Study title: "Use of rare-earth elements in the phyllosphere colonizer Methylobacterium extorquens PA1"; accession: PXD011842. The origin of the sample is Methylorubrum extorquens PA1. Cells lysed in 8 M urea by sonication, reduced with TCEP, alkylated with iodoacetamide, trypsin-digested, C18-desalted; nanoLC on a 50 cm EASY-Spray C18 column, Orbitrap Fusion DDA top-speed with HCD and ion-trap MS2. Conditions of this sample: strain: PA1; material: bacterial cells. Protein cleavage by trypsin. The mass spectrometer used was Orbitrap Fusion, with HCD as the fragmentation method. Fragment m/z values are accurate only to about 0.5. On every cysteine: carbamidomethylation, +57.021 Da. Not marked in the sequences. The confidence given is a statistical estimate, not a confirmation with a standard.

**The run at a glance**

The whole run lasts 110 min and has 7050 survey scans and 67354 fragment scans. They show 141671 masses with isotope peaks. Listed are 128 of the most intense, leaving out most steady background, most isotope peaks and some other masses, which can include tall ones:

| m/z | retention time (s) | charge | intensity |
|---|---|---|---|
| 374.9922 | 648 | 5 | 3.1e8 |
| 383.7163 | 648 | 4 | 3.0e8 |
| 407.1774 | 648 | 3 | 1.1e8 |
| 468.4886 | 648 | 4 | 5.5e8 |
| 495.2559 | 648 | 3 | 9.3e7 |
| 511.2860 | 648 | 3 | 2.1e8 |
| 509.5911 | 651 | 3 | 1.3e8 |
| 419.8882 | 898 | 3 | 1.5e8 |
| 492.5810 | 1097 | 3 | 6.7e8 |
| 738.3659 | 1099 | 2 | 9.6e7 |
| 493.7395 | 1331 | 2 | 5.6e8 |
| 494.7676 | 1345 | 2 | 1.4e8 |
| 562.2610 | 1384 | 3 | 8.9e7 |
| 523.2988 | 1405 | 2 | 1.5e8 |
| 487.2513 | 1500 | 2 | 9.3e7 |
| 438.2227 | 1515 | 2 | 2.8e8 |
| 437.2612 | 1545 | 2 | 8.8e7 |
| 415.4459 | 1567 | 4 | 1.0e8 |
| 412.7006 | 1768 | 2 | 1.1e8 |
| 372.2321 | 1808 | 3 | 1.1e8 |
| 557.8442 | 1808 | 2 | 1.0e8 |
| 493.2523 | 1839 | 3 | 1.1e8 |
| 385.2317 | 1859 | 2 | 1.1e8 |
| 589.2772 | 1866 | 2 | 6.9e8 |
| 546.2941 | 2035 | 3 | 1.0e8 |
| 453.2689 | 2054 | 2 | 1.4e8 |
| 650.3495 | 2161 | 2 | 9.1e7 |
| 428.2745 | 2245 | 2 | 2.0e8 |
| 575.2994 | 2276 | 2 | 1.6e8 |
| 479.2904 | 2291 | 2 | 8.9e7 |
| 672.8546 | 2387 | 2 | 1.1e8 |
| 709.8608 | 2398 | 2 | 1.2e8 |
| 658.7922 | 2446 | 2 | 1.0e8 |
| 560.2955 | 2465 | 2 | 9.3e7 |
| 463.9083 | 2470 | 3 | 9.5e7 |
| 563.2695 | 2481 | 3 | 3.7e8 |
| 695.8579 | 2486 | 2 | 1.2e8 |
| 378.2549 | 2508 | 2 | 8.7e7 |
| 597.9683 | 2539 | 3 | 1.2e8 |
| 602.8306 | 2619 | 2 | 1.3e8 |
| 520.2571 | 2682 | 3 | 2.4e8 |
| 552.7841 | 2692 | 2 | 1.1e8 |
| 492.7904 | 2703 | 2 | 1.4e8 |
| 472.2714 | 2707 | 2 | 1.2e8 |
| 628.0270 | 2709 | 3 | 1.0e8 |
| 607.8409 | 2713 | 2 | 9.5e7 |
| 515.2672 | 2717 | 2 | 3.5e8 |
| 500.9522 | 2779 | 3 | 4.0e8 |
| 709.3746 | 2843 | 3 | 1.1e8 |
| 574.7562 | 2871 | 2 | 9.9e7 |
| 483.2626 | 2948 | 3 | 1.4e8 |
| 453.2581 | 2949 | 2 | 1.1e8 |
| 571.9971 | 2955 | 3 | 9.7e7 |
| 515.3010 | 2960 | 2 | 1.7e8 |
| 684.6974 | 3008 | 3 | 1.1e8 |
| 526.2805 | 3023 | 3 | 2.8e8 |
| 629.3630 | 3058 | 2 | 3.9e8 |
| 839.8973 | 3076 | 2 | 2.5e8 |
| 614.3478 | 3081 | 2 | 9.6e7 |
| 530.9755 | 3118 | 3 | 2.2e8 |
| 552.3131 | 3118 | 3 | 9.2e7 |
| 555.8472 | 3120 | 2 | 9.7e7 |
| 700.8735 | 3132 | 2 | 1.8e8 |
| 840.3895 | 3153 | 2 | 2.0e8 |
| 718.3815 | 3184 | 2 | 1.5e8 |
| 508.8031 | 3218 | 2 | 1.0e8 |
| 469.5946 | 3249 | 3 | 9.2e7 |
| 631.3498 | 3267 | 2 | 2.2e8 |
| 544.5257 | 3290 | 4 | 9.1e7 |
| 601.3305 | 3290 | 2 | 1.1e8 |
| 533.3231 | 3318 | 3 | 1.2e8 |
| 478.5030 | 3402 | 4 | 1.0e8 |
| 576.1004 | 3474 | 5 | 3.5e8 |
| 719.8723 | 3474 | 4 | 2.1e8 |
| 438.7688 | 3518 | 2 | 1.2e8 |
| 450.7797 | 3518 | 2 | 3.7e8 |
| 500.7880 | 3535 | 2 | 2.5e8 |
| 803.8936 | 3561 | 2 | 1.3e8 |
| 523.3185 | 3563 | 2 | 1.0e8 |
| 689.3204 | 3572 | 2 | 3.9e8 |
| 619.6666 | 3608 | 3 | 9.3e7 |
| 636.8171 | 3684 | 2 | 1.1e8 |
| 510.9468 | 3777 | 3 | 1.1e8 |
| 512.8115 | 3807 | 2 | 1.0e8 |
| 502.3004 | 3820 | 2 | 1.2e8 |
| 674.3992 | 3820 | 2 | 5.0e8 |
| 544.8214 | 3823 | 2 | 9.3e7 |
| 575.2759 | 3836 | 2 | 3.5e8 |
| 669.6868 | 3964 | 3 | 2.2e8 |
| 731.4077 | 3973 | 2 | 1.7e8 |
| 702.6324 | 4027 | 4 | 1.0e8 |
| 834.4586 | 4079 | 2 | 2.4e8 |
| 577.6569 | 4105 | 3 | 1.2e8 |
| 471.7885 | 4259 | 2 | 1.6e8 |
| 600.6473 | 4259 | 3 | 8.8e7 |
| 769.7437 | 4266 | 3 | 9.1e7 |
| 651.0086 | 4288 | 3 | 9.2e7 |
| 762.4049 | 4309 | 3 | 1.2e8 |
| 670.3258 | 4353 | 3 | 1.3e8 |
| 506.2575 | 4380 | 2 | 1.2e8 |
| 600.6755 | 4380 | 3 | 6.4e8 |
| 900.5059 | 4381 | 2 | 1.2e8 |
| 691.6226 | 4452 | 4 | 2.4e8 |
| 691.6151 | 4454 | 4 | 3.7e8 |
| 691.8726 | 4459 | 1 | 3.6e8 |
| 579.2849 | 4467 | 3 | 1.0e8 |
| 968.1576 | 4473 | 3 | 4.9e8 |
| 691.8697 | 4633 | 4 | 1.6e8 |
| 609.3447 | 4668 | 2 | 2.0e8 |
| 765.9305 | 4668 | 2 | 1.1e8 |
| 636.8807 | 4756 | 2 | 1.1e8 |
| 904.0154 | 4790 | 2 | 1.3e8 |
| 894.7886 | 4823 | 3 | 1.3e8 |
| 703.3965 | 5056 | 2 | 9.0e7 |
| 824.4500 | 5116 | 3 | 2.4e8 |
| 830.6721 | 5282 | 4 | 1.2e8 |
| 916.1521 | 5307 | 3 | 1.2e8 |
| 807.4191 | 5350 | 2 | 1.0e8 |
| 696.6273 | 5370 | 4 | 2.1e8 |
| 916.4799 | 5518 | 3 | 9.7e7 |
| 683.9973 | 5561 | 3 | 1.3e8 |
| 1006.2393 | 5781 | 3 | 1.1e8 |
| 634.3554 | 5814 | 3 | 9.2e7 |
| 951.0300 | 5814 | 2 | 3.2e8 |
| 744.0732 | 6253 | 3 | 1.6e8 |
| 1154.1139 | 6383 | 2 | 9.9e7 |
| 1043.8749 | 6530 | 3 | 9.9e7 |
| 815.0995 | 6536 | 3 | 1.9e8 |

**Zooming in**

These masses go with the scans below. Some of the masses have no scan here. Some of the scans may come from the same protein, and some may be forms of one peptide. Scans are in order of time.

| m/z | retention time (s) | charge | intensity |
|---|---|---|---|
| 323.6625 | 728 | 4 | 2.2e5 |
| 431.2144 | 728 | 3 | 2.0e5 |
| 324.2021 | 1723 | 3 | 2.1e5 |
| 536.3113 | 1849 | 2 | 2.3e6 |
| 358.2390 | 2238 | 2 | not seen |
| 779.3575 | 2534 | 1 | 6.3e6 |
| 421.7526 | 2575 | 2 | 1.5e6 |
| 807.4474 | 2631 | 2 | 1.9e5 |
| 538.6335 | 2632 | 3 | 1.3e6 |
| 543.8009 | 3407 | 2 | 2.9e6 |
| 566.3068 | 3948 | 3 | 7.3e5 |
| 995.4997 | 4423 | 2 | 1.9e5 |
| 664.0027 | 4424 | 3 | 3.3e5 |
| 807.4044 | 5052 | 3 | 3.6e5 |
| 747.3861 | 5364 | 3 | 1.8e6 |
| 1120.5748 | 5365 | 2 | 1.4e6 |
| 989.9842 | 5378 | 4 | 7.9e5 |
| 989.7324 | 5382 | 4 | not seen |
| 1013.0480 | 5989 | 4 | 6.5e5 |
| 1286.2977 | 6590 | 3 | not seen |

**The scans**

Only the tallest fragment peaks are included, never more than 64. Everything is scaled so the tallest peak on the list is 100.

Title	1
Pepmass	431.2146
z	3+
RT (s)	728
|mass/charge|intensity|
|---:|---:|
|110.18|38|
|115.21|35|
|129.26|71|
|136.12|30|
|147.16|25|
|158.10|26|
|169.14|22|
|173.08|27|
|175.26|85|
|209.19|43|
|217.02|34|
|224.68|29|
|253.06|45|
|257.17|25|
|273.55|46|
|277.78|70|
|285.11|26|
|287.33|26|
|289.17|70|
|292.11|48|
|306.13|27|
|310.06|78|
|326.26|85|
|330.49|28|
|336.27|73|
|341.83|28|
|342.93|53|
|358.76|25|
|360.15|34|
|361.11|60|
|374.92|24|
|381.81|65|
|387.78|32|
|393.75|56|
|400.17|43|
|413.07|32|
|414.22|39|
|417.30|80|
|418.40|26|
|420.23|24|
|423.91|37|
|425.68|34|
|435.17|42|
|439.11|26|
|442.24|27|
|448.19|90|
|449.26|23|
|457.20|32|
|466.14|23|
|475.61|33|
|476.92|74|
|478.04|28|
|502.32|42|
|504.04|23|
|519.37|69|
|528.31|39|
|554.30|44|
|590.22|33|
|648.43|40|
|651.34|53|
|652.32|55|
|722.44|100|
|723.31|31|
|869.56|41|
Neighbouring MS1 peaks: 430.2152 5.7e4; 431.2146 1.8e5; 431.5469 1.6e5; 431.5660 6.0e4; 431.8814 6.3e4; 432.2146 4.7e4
What it could be:
- IGDHFAPHQGGR (99%)
From: Beta-ribofuranosylaminobenzene 5'-phosphate synthase family (TK0001_4146, A0A2N9ATW8, Methylorubrum extorquens)
Ion assignments: 722.44 is y_7, 326.26 is y_6 2+, 175.26 is y_1, 417.30 is y_4, 289.17 is y_3, 651.34 is y_6, 554.30 is y_5, 502.32 is b_9 2+, 435.17 is y_8 2+, 869.56 is y_8, 110.18 is imm H, 723.31 is y_7 isotope, 418.40 is y_4 isotope, 158.10 is y_1-NH3, 374.92 is y_10 3+, 504.04 is y_9 2+

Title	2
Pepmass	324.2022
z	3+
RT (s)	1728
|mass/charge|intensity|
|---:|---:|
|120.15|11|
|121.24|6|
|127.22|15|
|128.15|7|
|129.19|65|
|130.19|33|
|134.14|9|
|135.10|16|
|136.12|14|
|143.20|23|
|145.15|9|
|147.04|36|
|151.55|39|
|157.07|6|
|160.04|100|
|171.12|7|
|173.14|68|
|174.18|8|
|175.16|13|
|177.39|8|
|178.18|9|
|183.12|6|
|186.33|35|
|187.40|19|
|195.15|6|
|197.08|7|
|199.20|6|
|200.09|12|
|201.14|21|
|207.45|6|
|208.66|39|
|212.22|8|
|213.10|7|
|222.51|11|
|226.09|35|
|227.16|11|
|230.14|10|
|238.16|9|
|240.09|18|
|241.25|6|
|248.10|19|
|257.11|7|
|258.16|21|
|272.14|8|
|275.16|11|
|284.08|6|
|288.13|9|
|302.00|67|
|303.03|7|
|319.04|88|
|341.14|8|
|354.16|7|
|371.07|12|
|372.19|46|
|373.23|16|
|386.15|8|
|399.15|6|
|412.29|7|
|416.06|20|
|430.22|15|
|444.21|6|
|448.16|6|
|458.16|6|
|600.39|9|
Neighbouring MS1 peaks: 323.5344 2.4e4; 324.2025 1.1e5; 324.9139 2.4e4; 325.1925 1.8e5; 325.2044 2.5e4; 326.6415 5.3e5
What it could be:
- LSGLLDPKK (99%)
From: Hopanoid biosynthesis-associated RND transporter HpnN (BK022_15480, A0A1S1P2Q0, Methylorubrum extorquens)
Ion assignments: 173.14 is a_2, 372.19 is y_3, 147.04 is y_1, 186.33 is b_4 2+, 201.14 is b_2, 258.16 is b_3, 240.09 is b_3-H2O, 373.23 is y_3 isotope, 371.07 is b_4, 275.16 is y_2, 230.14 is a_3, 600.39 is y_5, 386.15 is y_7 2+, 183.12 is b_2-H2O

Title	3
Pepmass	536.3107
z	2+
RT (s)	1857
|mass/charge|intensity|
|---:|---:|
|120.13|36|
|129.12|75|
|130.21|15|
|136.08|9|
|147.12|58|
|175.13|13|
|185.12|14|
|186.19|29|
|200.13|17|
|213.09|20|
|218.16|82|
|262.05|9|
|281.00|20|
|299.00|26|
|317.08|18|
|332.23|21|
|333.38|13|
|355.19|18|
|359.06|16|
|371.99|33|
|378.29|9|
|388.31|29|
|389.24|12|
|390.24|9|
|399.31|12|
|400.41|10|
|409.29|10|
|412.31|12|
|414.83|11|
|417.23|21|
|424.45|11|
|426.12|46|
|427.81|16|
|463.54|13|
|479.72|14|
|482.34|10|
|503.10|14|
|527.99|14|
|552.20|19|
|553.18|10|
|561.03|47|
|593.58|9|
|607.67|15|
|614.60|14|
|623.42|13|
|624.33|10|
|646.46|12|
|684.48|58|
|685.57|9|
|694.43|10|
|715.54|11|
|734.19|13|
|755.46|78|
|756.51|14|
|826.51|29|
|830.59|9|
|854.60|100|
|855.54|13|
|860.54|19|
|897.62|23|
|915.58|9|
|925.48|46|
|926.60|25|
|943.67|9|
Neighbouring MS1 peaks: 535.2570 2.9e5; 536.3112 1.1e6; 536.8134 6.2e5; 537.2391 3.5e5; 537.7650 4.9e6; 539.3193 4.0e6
What it could be:
- RLEGLDAVAK (99%)
From: Hopanoid biosynthesis-associated RND transporter HpnN (BK022_15480, A0A1S1P2Q0, Methylorubrum extorquens)
Ion assignments: 854.60 is b_8, 218.16 is y_2, 755.46 is b_7, 129.12 is a_1, 147.12 is y_1, 684.48 is b_6, 925.48 is b_9, 826.51 is a_8, 388.31 is y_4, 926.60 is b_9 isotope, 200.13 is y_2-H2O, 756.51 is b_7 isotope, 855.54 is b_8 isotope, 399.31 is b_3, 915.58 is y_9, 685.57 is b_6 isotope

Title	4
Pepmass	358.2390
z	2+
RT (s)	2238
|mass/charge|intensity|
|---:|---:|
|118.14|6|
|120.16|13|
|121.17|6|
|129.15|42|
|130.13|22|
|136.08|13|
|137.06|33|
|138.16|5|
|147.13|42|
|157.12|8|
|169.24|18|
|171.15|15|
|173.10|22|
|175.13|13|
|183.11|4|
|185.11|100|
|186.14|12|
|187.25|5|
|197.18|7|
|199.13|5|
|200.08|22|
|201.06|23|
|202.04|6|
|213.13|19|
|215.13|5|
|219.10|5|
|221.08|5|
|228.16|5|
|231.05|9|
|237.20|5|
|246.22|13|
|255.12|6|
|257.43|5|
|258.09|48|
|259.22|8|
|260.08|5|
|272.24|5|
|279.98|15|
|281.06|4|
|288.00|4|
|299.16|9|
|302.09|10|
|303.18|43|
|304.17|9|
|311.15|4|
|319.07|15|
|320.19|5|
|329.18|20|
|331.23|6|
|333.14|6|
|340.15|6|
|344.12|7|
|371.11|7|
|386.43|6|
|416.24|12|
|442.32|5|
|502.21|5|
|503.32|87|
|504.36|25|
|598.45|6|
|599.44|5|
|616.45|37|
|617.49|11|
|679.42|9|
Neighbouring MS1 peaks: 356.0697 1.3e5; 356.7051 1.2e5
What it could be:
- VLSLGVK (99%)
From: Hopanoid biosynthesis-associated RND transporter HpnN (BK022_15480, A0A1S1P2Q0, Methylorubrum extorquens)
Ion assignments: 185.11 is a_2, 503.32 is y_5, 303.18 is y_3, 129.15 is y_1-H2O, 147.13 is y_1, 616.45 is y_6, 504.36 is y_5 isotope, 213.13 is b_2, 246.22 is y_2, 416.24 is y_4, 617.49 is y_6 isotope, 598.45 is y_6-H2O, 272.24 is a_3, 442.32 is a_5, 228.16 is y_2-H2O

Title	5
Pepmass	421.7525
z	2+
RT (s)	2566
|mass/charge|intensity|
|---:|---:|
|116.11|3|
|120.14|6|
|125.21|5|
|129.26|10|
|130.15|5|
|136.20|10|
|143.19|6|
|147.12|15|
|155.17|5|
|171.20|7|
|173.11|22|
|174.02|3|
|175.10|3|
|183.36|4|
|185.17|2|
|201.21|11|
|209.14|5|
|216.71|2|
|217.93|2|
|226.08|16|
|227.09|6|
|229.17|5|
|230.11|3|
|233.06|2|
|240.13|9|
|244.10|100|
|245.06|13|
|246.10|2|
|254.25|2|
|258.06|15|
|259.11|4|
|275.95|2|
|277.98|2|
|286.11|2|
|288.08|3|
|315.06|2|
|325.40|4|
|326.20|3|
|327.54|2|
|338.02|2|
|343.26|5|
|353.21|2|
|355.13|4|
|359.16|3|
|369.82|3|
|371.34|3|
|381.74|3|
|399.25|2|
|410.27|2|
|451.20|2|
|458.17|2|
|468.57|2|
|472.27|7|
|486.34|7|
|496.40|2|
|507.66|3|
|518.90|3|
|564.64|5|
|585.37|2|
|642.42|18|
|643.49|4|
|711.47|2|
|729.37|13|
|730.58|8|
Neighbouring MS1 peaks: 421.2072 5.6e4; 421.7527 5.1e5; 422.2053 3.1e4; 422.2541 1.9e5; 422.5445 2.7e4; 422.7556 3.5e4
Relative to scan 2, the neutral mass is about 128.09 Da lighter. The peaks in common include scan 2's b_2, b_3, b_4 and y_1. Shifted by that mass: that scan's y_3 to 244.10 (y_2 here), y_5 to 472.27 (y_4 here).
What it could be:
- LSGLLDPK (99%)
From: Hopanoid biosynthesis-associated RND transporter HpnN (BK022_15480, A0A1S1P2Q0, Methylorubrum extorquens)
Ion assignments: 244.10 is y_2, 173.11 is a_2, 642.42 is y_6, 226.08 is y_2-H2O, 258.06 is b_3, 147.12 is y_1, 729.37 is y_7, 201.21 is b_2, 240.13 is b_3-H2O, 472.27 is y_4, 343.26 is a_4, 643.49 is y_6 isotope, 371.34 is b_4, 359.16 is y_3, 711.47 is y_7-H2O, 585.37 is y_5, 353.21 is b_4-H2O

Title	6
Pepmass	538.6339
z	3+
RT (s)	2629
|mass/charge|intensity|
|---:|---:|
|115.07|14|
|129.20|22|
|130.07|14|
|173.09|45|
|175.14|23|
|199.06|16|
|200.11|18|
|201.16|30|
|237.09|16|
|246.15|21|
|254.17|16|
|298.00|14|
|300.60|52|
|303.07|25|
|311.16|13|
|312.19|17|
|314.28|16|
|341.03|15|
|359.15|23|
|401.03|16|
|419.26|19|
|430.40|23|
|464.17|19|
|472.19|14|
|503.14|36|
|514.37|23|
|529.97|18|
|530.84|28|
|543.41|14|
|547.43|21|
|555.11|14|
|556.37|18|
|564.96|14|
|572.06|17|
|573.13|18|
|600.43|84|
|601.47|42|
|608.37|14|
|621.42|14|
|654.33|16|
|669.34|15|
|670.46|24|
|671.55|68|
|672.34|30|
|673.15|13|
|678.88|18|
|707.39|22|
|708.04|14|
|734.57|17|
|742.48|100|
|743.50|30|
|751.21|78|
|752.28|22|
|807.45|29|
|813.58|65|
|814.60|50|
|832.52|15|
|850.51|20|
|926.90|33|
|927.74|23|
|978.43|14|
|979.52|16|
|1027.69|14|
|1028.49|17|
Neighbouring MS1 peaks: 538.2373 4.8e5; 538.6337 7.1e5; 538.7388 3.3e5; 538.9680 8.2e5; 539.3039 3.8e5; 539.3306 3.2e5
What it could be:
- LSGTLDTLAAAPAEKR (99%)
From: Hopanoid biosynthesis-associated RND transporter HpnN (BK022_15480, A0A1S1P2Q0, Methylorubrum extorquens)
Ion assignments: 742.48 is y_7, 600.43 is y_5, 751.21 is y_15 2+, 671.55 is y_6, 813.58 is y_8, 173.09 is a_2, 601.47 is y_5 isotope, 503.14 is y_4, 201.16 is b_2, 743.50 is y_7 isotope, 303.07 is y_2, 359.15 is b_4, 514.37 is y_10 2+, 175.14 is y_1, 707.39 is y_14 2+, 547.43 is b_12-H2O 2+, 464.17 is y_9 2+, 556.37 is b_12 2+, 678.88 is y_13 2+, 572.06 is y_11 2+, 1027.69 is y_10

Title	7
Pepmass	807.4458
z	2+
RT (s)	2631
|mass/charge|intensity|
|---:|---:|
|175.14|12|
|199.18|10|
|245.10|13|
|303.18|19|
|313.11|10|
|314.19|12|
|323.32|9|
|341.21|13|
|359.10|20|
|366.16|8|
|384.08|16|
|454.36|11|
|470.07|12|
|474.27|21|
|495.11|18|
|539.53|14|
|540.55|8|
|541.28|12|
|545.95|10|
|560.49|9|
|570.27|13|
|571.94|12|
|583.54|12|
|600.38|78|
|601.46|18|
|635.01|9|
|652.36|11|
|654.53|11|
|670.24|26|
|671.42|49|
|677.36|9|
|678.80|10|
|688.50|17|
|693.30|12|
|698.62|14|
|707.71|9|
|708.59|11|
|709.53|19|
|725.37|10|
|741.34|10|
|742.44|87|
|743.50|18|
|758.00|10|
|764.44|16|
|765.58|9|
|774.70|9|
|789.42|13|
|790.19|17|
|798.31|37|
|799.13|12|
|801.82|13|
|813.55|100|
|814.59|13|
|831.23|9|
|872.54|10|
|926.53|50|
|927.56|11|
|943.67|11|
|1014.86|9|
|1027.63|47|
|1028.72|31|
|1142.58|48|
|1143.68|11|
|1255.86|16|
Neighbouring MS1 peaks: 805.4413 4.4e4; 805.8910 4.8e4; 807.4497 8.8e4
The same neutral mass as scan 6, in a different charge state and at about the same time. Shared peaks include scan 6's y_2, y_5, y_6, y_7, y_8, y_10, y_11 2+ and y_14 2+.
What it could be:
- LSGTLDTLAAAPAEKR (99%)
From: Hopanoid biosynthesis-associated RND transporter HpnN (BK022_15480, A0A1S1P2Q0, Methylorubrum extorquens)
Ion assignments: 813.55 is y_8, 742.44 is y_7, 600.38 is y_5, 926.53 is y_9, 671.42 is y_6, 1142.58 is y_11, 1027.63 is y_10, 798.31 is parent-H2O 2+, 1028.72 is y_10 isotope, 670.24 is b_7-H2O or y_13-H2O 2+, 359.10 is b_4, 303.18 is y_2, 601.46 is y_5 isotope, 743.50 is y_7 isotope, 688.50 is b_7, 1255.86 is y_12, 341.21 is b_4-H2O, 814.59 is y_8 isotope, 571.94 is y_11 2+, 175.14 is y_1, 1143.68 is y_11 isotope, 927.56 is y_9 isotope, 454.36 is b_5-H2O, 943.67 is b_10, 725.37 is y_7-NH3, 872.54 is b_9, 707.71 is y_14 2+

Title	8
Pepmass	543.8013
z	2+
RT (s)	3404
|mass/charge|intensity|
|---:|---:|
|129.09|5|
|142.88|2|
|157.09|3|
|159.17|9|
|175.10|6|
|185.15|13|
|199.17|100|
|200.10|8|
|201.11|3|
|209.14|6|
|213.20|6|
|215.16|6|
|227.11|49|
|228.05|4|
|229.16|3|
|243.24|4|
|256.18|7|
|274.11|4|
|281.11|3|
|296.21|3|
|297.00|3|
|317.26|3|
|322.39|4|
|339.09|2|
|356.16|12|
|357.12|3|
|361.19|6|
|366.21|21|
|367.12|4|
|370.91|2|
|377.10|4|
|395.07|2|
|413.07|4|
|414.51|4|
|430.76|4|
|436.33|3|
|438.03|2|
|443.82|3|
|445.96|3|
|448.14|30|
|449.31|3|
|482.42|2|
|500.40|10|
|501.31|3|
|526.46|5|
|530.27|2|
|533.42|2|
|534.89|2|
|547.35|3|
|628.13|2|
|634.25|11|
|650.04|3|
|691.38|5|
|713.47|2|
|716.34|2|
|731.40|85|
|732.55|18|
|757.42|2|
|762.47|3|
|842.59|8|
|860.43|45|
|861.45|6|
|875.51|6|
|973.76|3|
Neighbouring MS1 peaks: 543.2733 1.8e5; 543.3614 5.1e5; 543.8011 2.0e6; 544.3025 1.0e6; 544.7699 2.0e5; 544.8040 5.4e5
What it could be:
- LIEPSVSWR (99%)
From: Hopanoid biosynthesis-associated RND transporter HpnN (BK022_15480, A0A1S1P2Q0, Methylorubrum extorquens)
Ion assignments: 199.17 is a_2, 731.40 is y_6, 227.11 is b_2, 860.43 is y_7, 448.14 is y_3, 366.21 is y_6 2+, 732.55 is y_6 isotope, 356.16 is b_3, 634.25 is y_5, 159.17 is imm W, 861.45 is y_7 isotope, 361.19 is y_2, 175.10 is y_1, 209.14 is b_2-H2O, 274.11 is y_4 2+, 157.09 is y_1-H2O, 357.12 is b_3 isotope, 449.31 is y_3 isotope, 547.35 is y_4, 530.27 is y_4-NH3

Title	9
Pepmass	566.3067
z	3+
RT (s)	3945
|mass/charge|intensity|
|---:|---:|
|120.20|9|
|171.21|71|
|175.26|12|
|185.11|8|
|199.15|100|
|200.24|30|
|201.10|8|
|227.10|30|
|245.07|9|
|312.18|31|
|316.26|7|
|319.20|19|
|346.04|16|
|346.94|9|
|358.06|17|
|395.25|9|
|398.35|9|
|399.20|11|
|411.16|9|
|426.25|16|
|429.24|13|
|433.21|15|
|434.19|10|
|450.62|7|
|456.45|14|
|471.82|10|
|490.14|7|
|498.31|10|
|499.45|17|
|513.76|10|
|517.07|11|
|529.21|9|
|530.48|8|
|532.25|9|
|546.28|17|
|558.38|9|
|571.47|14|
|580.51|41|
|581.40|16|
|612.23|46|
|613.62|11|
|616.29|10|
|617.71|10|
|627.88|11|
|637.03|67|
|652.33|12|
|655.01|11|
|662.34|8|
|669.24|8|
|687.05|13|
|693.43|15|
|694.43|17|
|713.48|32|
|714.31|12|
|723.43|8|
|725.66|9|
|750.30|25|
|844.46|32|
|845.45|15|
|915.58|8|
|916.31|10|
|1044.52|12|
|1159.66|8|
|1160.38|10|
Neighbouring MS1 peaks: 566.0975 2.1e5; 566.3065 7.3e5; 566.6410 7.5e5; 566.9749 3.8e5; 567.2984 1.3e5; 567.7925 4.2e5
What it could be:
- VVLILDEAMTGVHGSR (99%)
From: Beta-ribofuranosylaminobenzene 5'-phosphate synthase family (TK0001_4146, A0A2N9ATW8, Methylorubrum extorquens)
Ion assignments: 199.15 is b_2, 171.21 is a_2, 637.03 is y_12 2+, 612.23 is y_6, 580.51 is y_11 2+, 844.46 is y_8, 713.48 is y_7, 312.18 is b_3, 750.30 is y_14 2+, 319.20 is y_3, 845.45 is y_8 isotope, 693.43 is y_13 2+, 456.45 is y_4, 714.31 is y_7 isotope, 175.26 is y_1, 1044.52 is y_10, 245.07 is y_2-NH3, 915.58 is y_9, 1159.66 is y_11

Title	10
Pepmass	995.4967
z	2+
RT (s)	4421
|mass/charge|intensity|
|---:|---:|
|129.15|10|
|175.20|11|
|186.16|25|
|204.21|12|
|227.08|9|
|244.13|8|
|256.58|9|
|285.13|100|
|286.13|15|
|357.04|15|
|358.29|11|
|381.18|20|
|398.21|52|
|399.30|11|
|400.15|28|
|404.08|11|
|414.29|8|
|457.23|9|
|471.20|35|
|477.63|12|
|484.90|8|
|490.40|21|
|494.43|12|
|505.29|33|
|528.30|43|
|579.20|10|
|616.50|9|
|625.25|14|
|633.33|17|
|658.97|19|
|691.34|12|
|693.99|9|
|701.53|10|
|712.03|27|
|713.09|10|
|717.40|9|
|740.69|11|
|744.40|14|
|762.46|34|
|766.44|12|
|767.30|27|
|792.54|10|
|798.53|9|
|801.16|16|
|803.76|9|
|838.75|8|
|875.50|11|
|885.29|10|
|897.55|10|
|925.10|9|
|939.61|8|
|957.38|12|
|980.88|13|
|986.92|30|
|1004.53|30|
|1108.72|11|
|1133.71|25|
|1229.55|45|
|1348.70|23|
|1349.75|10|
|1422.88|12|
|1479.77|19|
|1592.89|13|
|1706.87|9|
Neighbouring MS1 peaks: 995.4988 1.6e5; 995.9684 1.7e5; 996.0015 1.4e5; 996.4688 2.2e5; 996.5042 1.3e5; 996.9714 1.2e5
What it could be:
- NGLLLMSQEELEQTTQR (99%)
From: Hopanoid biosynthesis-associated RND transporter HpnN (BK022_15480, A0A1S1P2Q0, Methylorubrum extorquens)
Ion assignments: 285.13 is b_3, 398.21 is b_4, 762.46 is y_6, 505.29 is y_4, 1004.53 is y_8, 986.92 is parent-H2O 2+, 1133.71 is y_9, 1348.70 is y_11, 381.18 is b_4-NH3, 1479.77 is y_12, 633.33 is y_5, 744.40 is y_6-H2O, 1592.89 is y_13, 494.43 is b_5-NH3, 399.30 is b_4 isotope, 875.50 is y_7, 175.20 is y_1, 1349.75 is y_11 isotope, 701.53 is a_7

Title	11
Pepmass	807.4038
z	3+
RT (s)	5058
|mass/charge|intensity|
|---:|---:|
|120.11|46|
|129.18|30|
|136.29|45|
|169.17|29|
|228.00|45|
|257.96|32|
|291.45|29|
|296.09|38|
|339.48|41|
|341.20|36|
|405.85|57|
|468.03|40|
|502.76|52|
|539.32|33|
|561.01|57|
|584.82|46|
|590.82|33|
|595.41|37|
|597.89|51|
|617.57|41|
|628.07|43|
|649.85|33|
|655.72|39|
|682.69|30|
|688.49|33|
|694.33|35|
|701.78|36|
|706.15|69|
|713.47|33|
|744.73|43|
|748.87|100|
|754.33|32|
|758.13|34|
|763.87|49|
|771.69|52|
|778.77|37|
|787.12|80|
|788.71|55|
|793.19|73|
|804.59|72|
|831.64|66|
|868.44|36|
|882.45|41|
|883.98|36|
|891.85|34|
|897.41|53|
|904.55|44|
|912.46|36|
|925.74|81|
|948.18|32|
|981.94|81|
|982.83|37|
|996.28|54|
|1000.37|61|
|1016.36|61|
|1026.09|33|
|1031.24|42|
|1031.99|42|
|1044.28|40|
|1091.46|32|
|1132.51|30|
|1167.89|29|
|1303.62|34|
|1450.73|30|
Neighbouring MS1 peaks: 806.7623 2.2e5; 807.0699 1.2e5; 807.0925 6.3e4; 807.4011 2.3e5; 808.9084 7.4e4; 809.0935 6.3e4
What it could be: unidentified

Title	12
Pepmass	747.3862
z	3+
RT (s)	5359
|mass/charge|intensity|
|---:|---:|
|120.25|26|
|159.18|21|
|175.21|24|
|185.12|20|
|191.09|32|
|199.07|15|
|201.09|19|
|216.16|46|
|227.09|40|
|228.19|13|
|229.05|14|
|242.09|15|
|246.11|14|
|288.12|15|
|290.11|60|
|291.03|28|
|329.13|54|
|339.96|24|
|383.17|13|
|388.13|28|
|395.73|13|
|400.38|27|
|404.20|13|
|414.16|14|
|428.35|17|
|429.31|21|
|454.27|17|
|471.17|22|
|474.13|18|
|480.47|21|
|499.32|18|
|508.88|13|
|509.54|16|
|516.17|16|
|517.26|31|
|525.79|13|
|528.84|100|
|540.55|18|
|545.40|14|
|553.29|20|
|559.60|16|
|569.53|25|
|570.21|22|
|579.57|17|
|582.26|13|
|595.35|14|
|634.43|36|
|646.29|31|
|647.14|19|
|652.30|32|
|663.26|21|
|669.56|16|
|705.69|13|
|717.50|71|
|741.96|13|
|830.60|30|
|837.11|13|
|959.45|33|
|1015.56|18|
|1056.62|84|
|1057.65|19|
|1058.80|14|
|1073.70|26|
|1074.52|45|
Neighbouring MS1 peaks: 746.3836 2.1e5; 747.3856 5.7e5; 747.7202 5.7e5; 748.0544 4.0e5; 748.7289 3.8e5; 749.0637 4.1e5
What it could be:
- TNLVAAVIDGETPEIAEEAAAR (99%)
From: Hopanoid biosynthesis-associated RND transporter HpnN (BK022_15480, A0A1S1P2Q0, Methylorubrum extorquens)
Ion assignments: 528.84 is y_10 2+, 1056.62 is y_10, 717.50 is y_7, 329.13 is b_3, 216.16 is b_2, 959.45 is y_9, 646.29 is y_6, 517.26 is y_5, 830.60 is y_8, 388.13 is y_4, 175.21 is y_1, 570.21 is b_6, 480.47 is y_9 2+, 159.18 is y_3 2+, 553.29 is b_6-NH3, 1057.65 is y_10 isotope, 499.32 is b_5, 428.35 is b_4, 579.57 is y_11 2+, 669.56 is b_7, 199.07 is b_2-NH3, 229.05 is y_2-NH3, 246.11 is y_2

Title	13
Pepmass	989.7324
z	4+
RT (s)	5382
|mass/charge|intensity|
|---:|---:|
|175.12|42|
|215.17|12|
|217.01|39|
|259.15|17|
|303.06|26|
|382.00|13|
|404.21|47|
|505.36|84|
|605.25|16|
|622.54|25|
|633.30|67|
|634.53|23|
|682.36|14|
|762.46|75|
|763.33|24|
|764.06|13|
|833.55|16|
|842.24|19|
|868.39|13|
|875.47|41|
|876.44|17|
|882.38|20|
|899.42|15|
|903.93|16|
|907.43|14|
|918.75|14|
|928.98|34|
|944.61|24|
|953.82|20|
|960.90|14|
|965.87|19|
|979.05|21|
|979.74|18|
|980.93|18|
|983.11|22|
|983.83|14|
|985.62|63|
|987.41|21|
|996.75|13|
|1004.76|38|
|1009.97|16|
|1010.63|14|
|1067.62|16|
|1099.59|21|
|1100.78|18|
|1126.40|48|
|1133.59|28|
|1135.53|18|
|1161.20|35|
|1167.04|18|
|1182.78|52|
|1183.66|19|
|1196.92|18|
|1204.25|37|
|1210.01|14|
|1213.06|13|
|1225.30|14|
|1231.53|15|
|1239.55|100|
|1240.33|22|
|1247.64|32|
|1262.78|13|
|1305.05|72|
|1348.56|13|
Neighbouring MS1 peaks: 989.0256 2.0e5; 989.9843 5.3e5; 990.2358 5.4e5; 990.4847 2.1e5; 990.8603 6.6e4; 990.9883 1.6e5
Against scan 10, this peptide measures about 1965.92 Da heavier. Shared peaks include that scan's y_1, y_4, y_5, y_6, y_7, y_8 and y_9.
What it could be:
- SEIETVYRPDGGPFFDRNGLLLMSQEELEQTTQR (99%)
From: Hopanoid biosynthesis-associated RND transporter HpnN (BK022_15480, A0A1S1P2Q0, Methylorubrum extorquens)
Ion assignments: 1239.55 is b_22 2+, 505.36 is y_4, 762.46 is y_6, 1305.05 is b_23 2+, 633.30 is y_5, 985.62 is parent-H2O 4+, 1182.78 is b_21 2+, 1126.40 is b_20 2+, 404.21 is y_3, 175.12 is y_1, 875.47 is y_7, 217.01 is b_2, 1004.76 is y_8, 1247.64 is b_11, 1133.59 is y_9, 303.06 is y_2, 763.33 is y_6 isotope, 876.44 is y_7 isotope, 903.93 is y_23 3+, 899.42 is b_24 3+, 1210.01 is y_31 3+, 382.00 is y_6 2+, 1348.56 is y_11 or b_24 2+

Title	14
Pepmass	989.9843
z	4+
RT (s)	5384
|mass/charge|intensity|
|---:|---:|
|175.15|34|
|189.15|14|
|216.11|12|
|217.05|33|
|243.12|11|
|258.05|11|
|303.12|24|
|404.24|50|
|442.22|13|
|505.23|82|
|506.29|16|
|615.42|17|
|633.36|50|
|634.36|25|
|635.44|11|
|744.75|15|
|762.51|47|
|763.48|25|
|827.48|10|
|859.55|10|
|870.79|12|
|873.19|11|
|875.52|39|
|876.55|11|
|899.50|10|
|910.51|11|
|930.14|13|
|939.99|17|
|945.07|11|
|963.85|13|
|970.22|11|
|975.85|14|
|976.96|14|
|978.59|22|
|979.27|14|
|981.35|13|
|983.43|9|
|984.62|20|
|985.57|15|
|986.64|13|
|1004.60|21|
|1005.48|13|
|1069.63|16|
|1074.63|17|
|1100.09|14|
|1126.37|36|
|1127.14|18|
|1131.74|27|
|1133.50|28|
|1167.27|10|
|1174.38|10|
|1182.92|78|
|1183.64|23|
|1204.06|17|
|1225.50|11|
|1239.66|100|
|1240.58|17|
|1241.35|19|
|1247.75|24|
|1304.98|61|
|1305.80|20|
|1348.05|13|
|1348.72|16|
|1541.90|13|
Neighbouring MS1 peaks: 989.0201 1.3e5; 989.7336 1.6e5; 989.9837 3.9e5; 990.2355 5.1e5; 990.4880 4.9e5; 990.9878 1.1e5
Against scan 13, this peptide measures about 1.01 Da heavier. Shared peaks include scan 13's y_2, y_3, y_4, y_5, y_6, y_7, y_8 and y_9.
What it could be:
- SEIETVYRPDGGPFFDRN[+0.9840]GLLLMSQEELEQTTQR (60%)
- SEIETVYRPDGGPFFDRNGLLLMSQEELEQTTQR via the M+1 peak (25%)
From: Hopanoid biosynthesis-associated RND transporter HpnN (BK022_15480, A0A1S1P2Q0, Methylorubrum extorquens)
Ion assignments under the best match: 1239.66 is b_22 2+, 505.23 is y_4, 1182.92 is b_21 2+, 1304.98 is b_23 2+, 633.36 is y_5, 404.24 is y_3, 762.51 is y_6, 875.52 is y_7, 1126.37 is b_20 2+, 175.15 is y_1, 217.05 is b_2, 1133.50 is y_9, 1131.74 is y_19 2+, 763.48 is y_6 isotope, 634.36 is y_5 isotope, 1247.75 is b_11 or y_32 3+, 303.12 is y_2, 978.59 is b_8, 1004.60 is y_8, 615.42 is y_5-H2O or b_11-H2O 2+, 1348.72 is y_11 or b_24 2+, 506.29 is y_4 isotope, 189.15 is a_2, 1005.48 is y_8 isotope, 1541.90 is b_27 2+, 870.79 is b_23 3+, 876.55 is y_7 isotope, 1167.27 is y_30 3+

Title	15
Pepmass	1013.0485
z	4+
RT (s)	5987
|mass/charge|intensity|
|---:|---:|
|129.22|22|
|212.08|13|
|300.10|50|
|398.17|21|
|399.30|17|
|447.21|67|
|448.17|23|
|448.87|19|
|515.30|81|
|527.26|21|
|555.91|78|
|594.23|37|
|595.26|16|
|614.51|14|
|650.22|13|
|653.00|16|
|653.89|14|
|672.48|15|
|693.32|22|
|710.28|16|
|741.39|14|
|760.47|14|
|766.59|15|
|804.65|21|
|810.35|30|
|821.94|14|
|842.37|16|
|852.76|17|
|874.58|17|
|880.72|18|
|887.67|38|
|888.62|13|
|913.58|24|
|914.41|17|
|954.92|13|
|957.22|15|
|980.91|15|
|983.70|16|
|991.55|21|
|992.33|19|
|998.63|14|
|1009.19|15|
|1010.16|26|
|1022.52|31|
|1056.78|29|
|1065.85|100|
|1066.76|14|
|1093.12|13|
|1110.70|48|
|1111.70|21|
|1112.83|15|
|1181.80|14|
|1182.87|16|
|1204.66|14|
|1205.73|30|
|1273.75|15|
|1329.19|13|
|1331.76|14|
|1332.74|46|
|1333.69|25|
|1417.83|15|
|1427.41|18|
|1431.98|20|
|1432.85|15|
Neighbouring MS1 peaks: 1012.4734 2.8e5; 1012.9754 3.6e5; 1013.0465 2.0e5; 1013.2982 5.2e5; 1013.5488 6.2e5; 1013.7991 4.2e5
What it could be:
- SPKVESIATYLDLIKDPATSPNSIDVLAPNVDAVPALSK (90%)
From: Hopanoid biosynthesis-associated RND transporter HpnN (BK022_15480, A0A1S1P2Q0, Methylorubrum extorquens)
Ion assignments: 1065.85 is b_20 2+, 515.30 is y_5, 555.91 is y_11 2+, 1110.70 is y_11, 887.67 is b_16 2+, 1022.52 is b_19 2+, 810.35 is b_23 3+, 1056.78 is b_20-H2O 2+, 913.58 is b_9, 129.22 is y_1-H2O, 1111.70 is y_11 isotope, 914.41 is b_9 isotope, 653.00 is b_12 2+, 980.91 is b_28 3+, 957.22 is b_27 3+, 1417.83 is b_13, 614.51 is y_6, 1181.80 is y_12, 741.39 is b_7

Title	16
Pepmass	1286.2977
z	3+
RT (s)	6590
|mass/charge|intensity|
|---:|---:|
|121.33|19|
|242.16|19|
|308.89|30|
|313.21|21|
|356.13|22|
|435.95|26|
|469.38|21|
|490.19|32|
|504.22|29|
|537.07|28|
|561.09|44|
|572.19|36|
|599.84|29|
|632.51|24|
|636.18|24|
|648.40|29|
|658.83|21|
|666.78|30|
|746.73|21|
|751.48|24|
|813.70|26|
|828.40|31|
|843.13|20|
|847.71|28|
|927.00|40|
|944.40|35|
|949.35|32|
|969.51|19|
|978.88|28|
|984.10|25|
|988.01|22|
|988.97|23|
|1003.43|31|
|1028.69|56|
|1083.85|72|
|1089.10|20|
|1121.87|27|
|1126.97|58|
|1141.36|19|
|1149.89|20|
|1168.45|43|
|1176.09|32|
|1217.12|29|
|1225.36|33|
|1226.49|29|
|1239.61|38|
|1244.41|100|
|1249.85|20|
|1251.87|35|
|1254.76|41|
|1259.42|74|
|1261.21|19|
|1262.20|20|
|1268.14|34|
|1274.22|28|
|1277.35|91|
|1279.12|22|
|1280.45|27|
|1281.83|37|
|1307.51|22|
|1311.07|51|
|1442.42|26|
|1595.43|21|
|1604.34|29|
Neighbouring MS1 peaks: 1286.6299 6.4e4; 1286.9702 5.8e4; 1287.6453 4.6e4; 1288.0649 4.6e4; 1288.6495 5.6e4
What it could be: unassigned

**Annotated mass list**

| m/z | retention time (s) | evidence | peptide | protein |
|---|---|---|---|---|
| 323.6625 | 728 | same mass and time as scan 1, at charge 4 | IGDHFAPHQGGR | Beta-ribofuranosylaminobenzene 5'-phosphate synthase family (A0A2N9ATW8) |
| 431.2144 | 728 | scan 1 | IGDHFAPHQGGR | Beta-ribofuranosylaminobenzene 5'-phosphate synthase family (A0A2N9ATW8) |
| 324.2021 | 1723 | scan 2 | LSGLLDPKK | Hopanoid biosynthesis-associated RND transporter HpnN (A0A1S1P2Q0) |
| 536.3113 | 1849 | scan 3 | RLEGLDAVAK | Hopanoid biosynthesis-associated RND transporter HpnN (A0A1S1P2Q0) |
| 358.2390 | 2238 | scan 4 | VLSLGVK | Hopanoid biosynthesis-associated RND transporter HpnN (A0A1S1P2Q0) |
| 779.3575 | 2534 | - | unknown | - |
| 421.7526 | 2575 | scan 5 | LSGLLDPK | Hopanoid biosynthesis-associated RND transporter HpnN (A0A1S1P2Q0) |
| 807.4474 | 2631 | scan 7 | LSGTLDTLAAAPAEKR | Hopanoid biosynthesis-associated RND transporter HpnN (A0A1S1P2Q0) |
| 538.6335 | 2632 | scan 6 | LSGTLDTLAAAPAEKR | Hopanoid biosynthesis-associated RND transporter HpnN (A0A1S1P2Q0) |
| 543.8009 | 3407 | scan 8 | LIEPSVSWR | Hopanoid biosynthesis-associated RND transporter HpnN (A0A1S1P2Q0) |
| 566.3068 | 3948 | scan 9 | VVLILDEAMTGVHGSR | Beta-ribofuranosylaminobenzene 5'-phosphate synthase family (A0A2N9ATW8) |
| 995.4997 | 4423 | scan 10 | NGLLLMSQEELEQTTQR | Hopanoid biosynthesis-associated RND transporter HpnN (A0A1S1P2Q0) |
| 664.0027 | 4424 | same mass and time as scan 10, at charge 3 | NGLLLMSQEELEQTTQR | Hopanoid biosynthesis-associated RND transporter HpnN (A0A1S1P2Q0) |
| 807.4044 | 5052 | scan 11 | unknown | - |
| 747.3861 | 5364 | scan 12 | TNLVAAVIDGETPEIAEEAAAR | Hopanoid biosynthesis-associated RND transporter HpnN (A0A1S1P2Q0) |
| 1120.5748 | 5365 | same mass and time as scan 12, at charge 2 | TNLVAAVIDGETPEIAEEAAAR | Hopanoid biosynthesis-associated RND transporter HpnN (A0A1S1P2Q0) |
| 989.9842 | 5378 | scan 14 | SEIETVYRPDGGPFFDRN[+0.9840]GLLLMSQEELEQTTQR (modification uncertain) | Hopanoid biosynthesis-associated RND transporter HpnN (A0A1S1P2Q0) |
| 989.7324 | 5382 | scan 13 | SEIETVYRPDGGPFFDRNGLLLMSQEELEQTTQR | Hopanoid biosynthesis-associated RND transporter HpnN (A0A1S1P2Q0) |
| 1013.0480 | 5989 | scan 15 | SPKVESIATYLDLIKDPATSPNSIDVLAPNVDAVPALSK | Hopanoid biosynthesis-associated RND transporter HpnN (A0A1S1P2Q0) |
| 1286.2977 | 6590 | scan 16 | unknown | - |

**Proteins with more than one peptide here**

- Scans 1 and 9: 2 peptides of Beta-ribofuranosylaminobenzene 5'-phosphate synthase family (TK0001_4146, A0A2N9ATW8, Methylorubrum extorquens). These scans cover residues 297-312 and 362-373 of its 443 residues.
- Scans 2, 3, 4, 5, 6, 7, 8, 10, 12, 13, 14 and 15: 10 peptides of Hopanoid biosynthesis-associated RND transporter HpnN (BK022_15480, A0A1S1P2Q0, Methylorubrum extorquens). These scans cover residues 44-52, 66-87, 97-130, 153-159, 480-528, 600-615 and 633-641 of its 882 residues.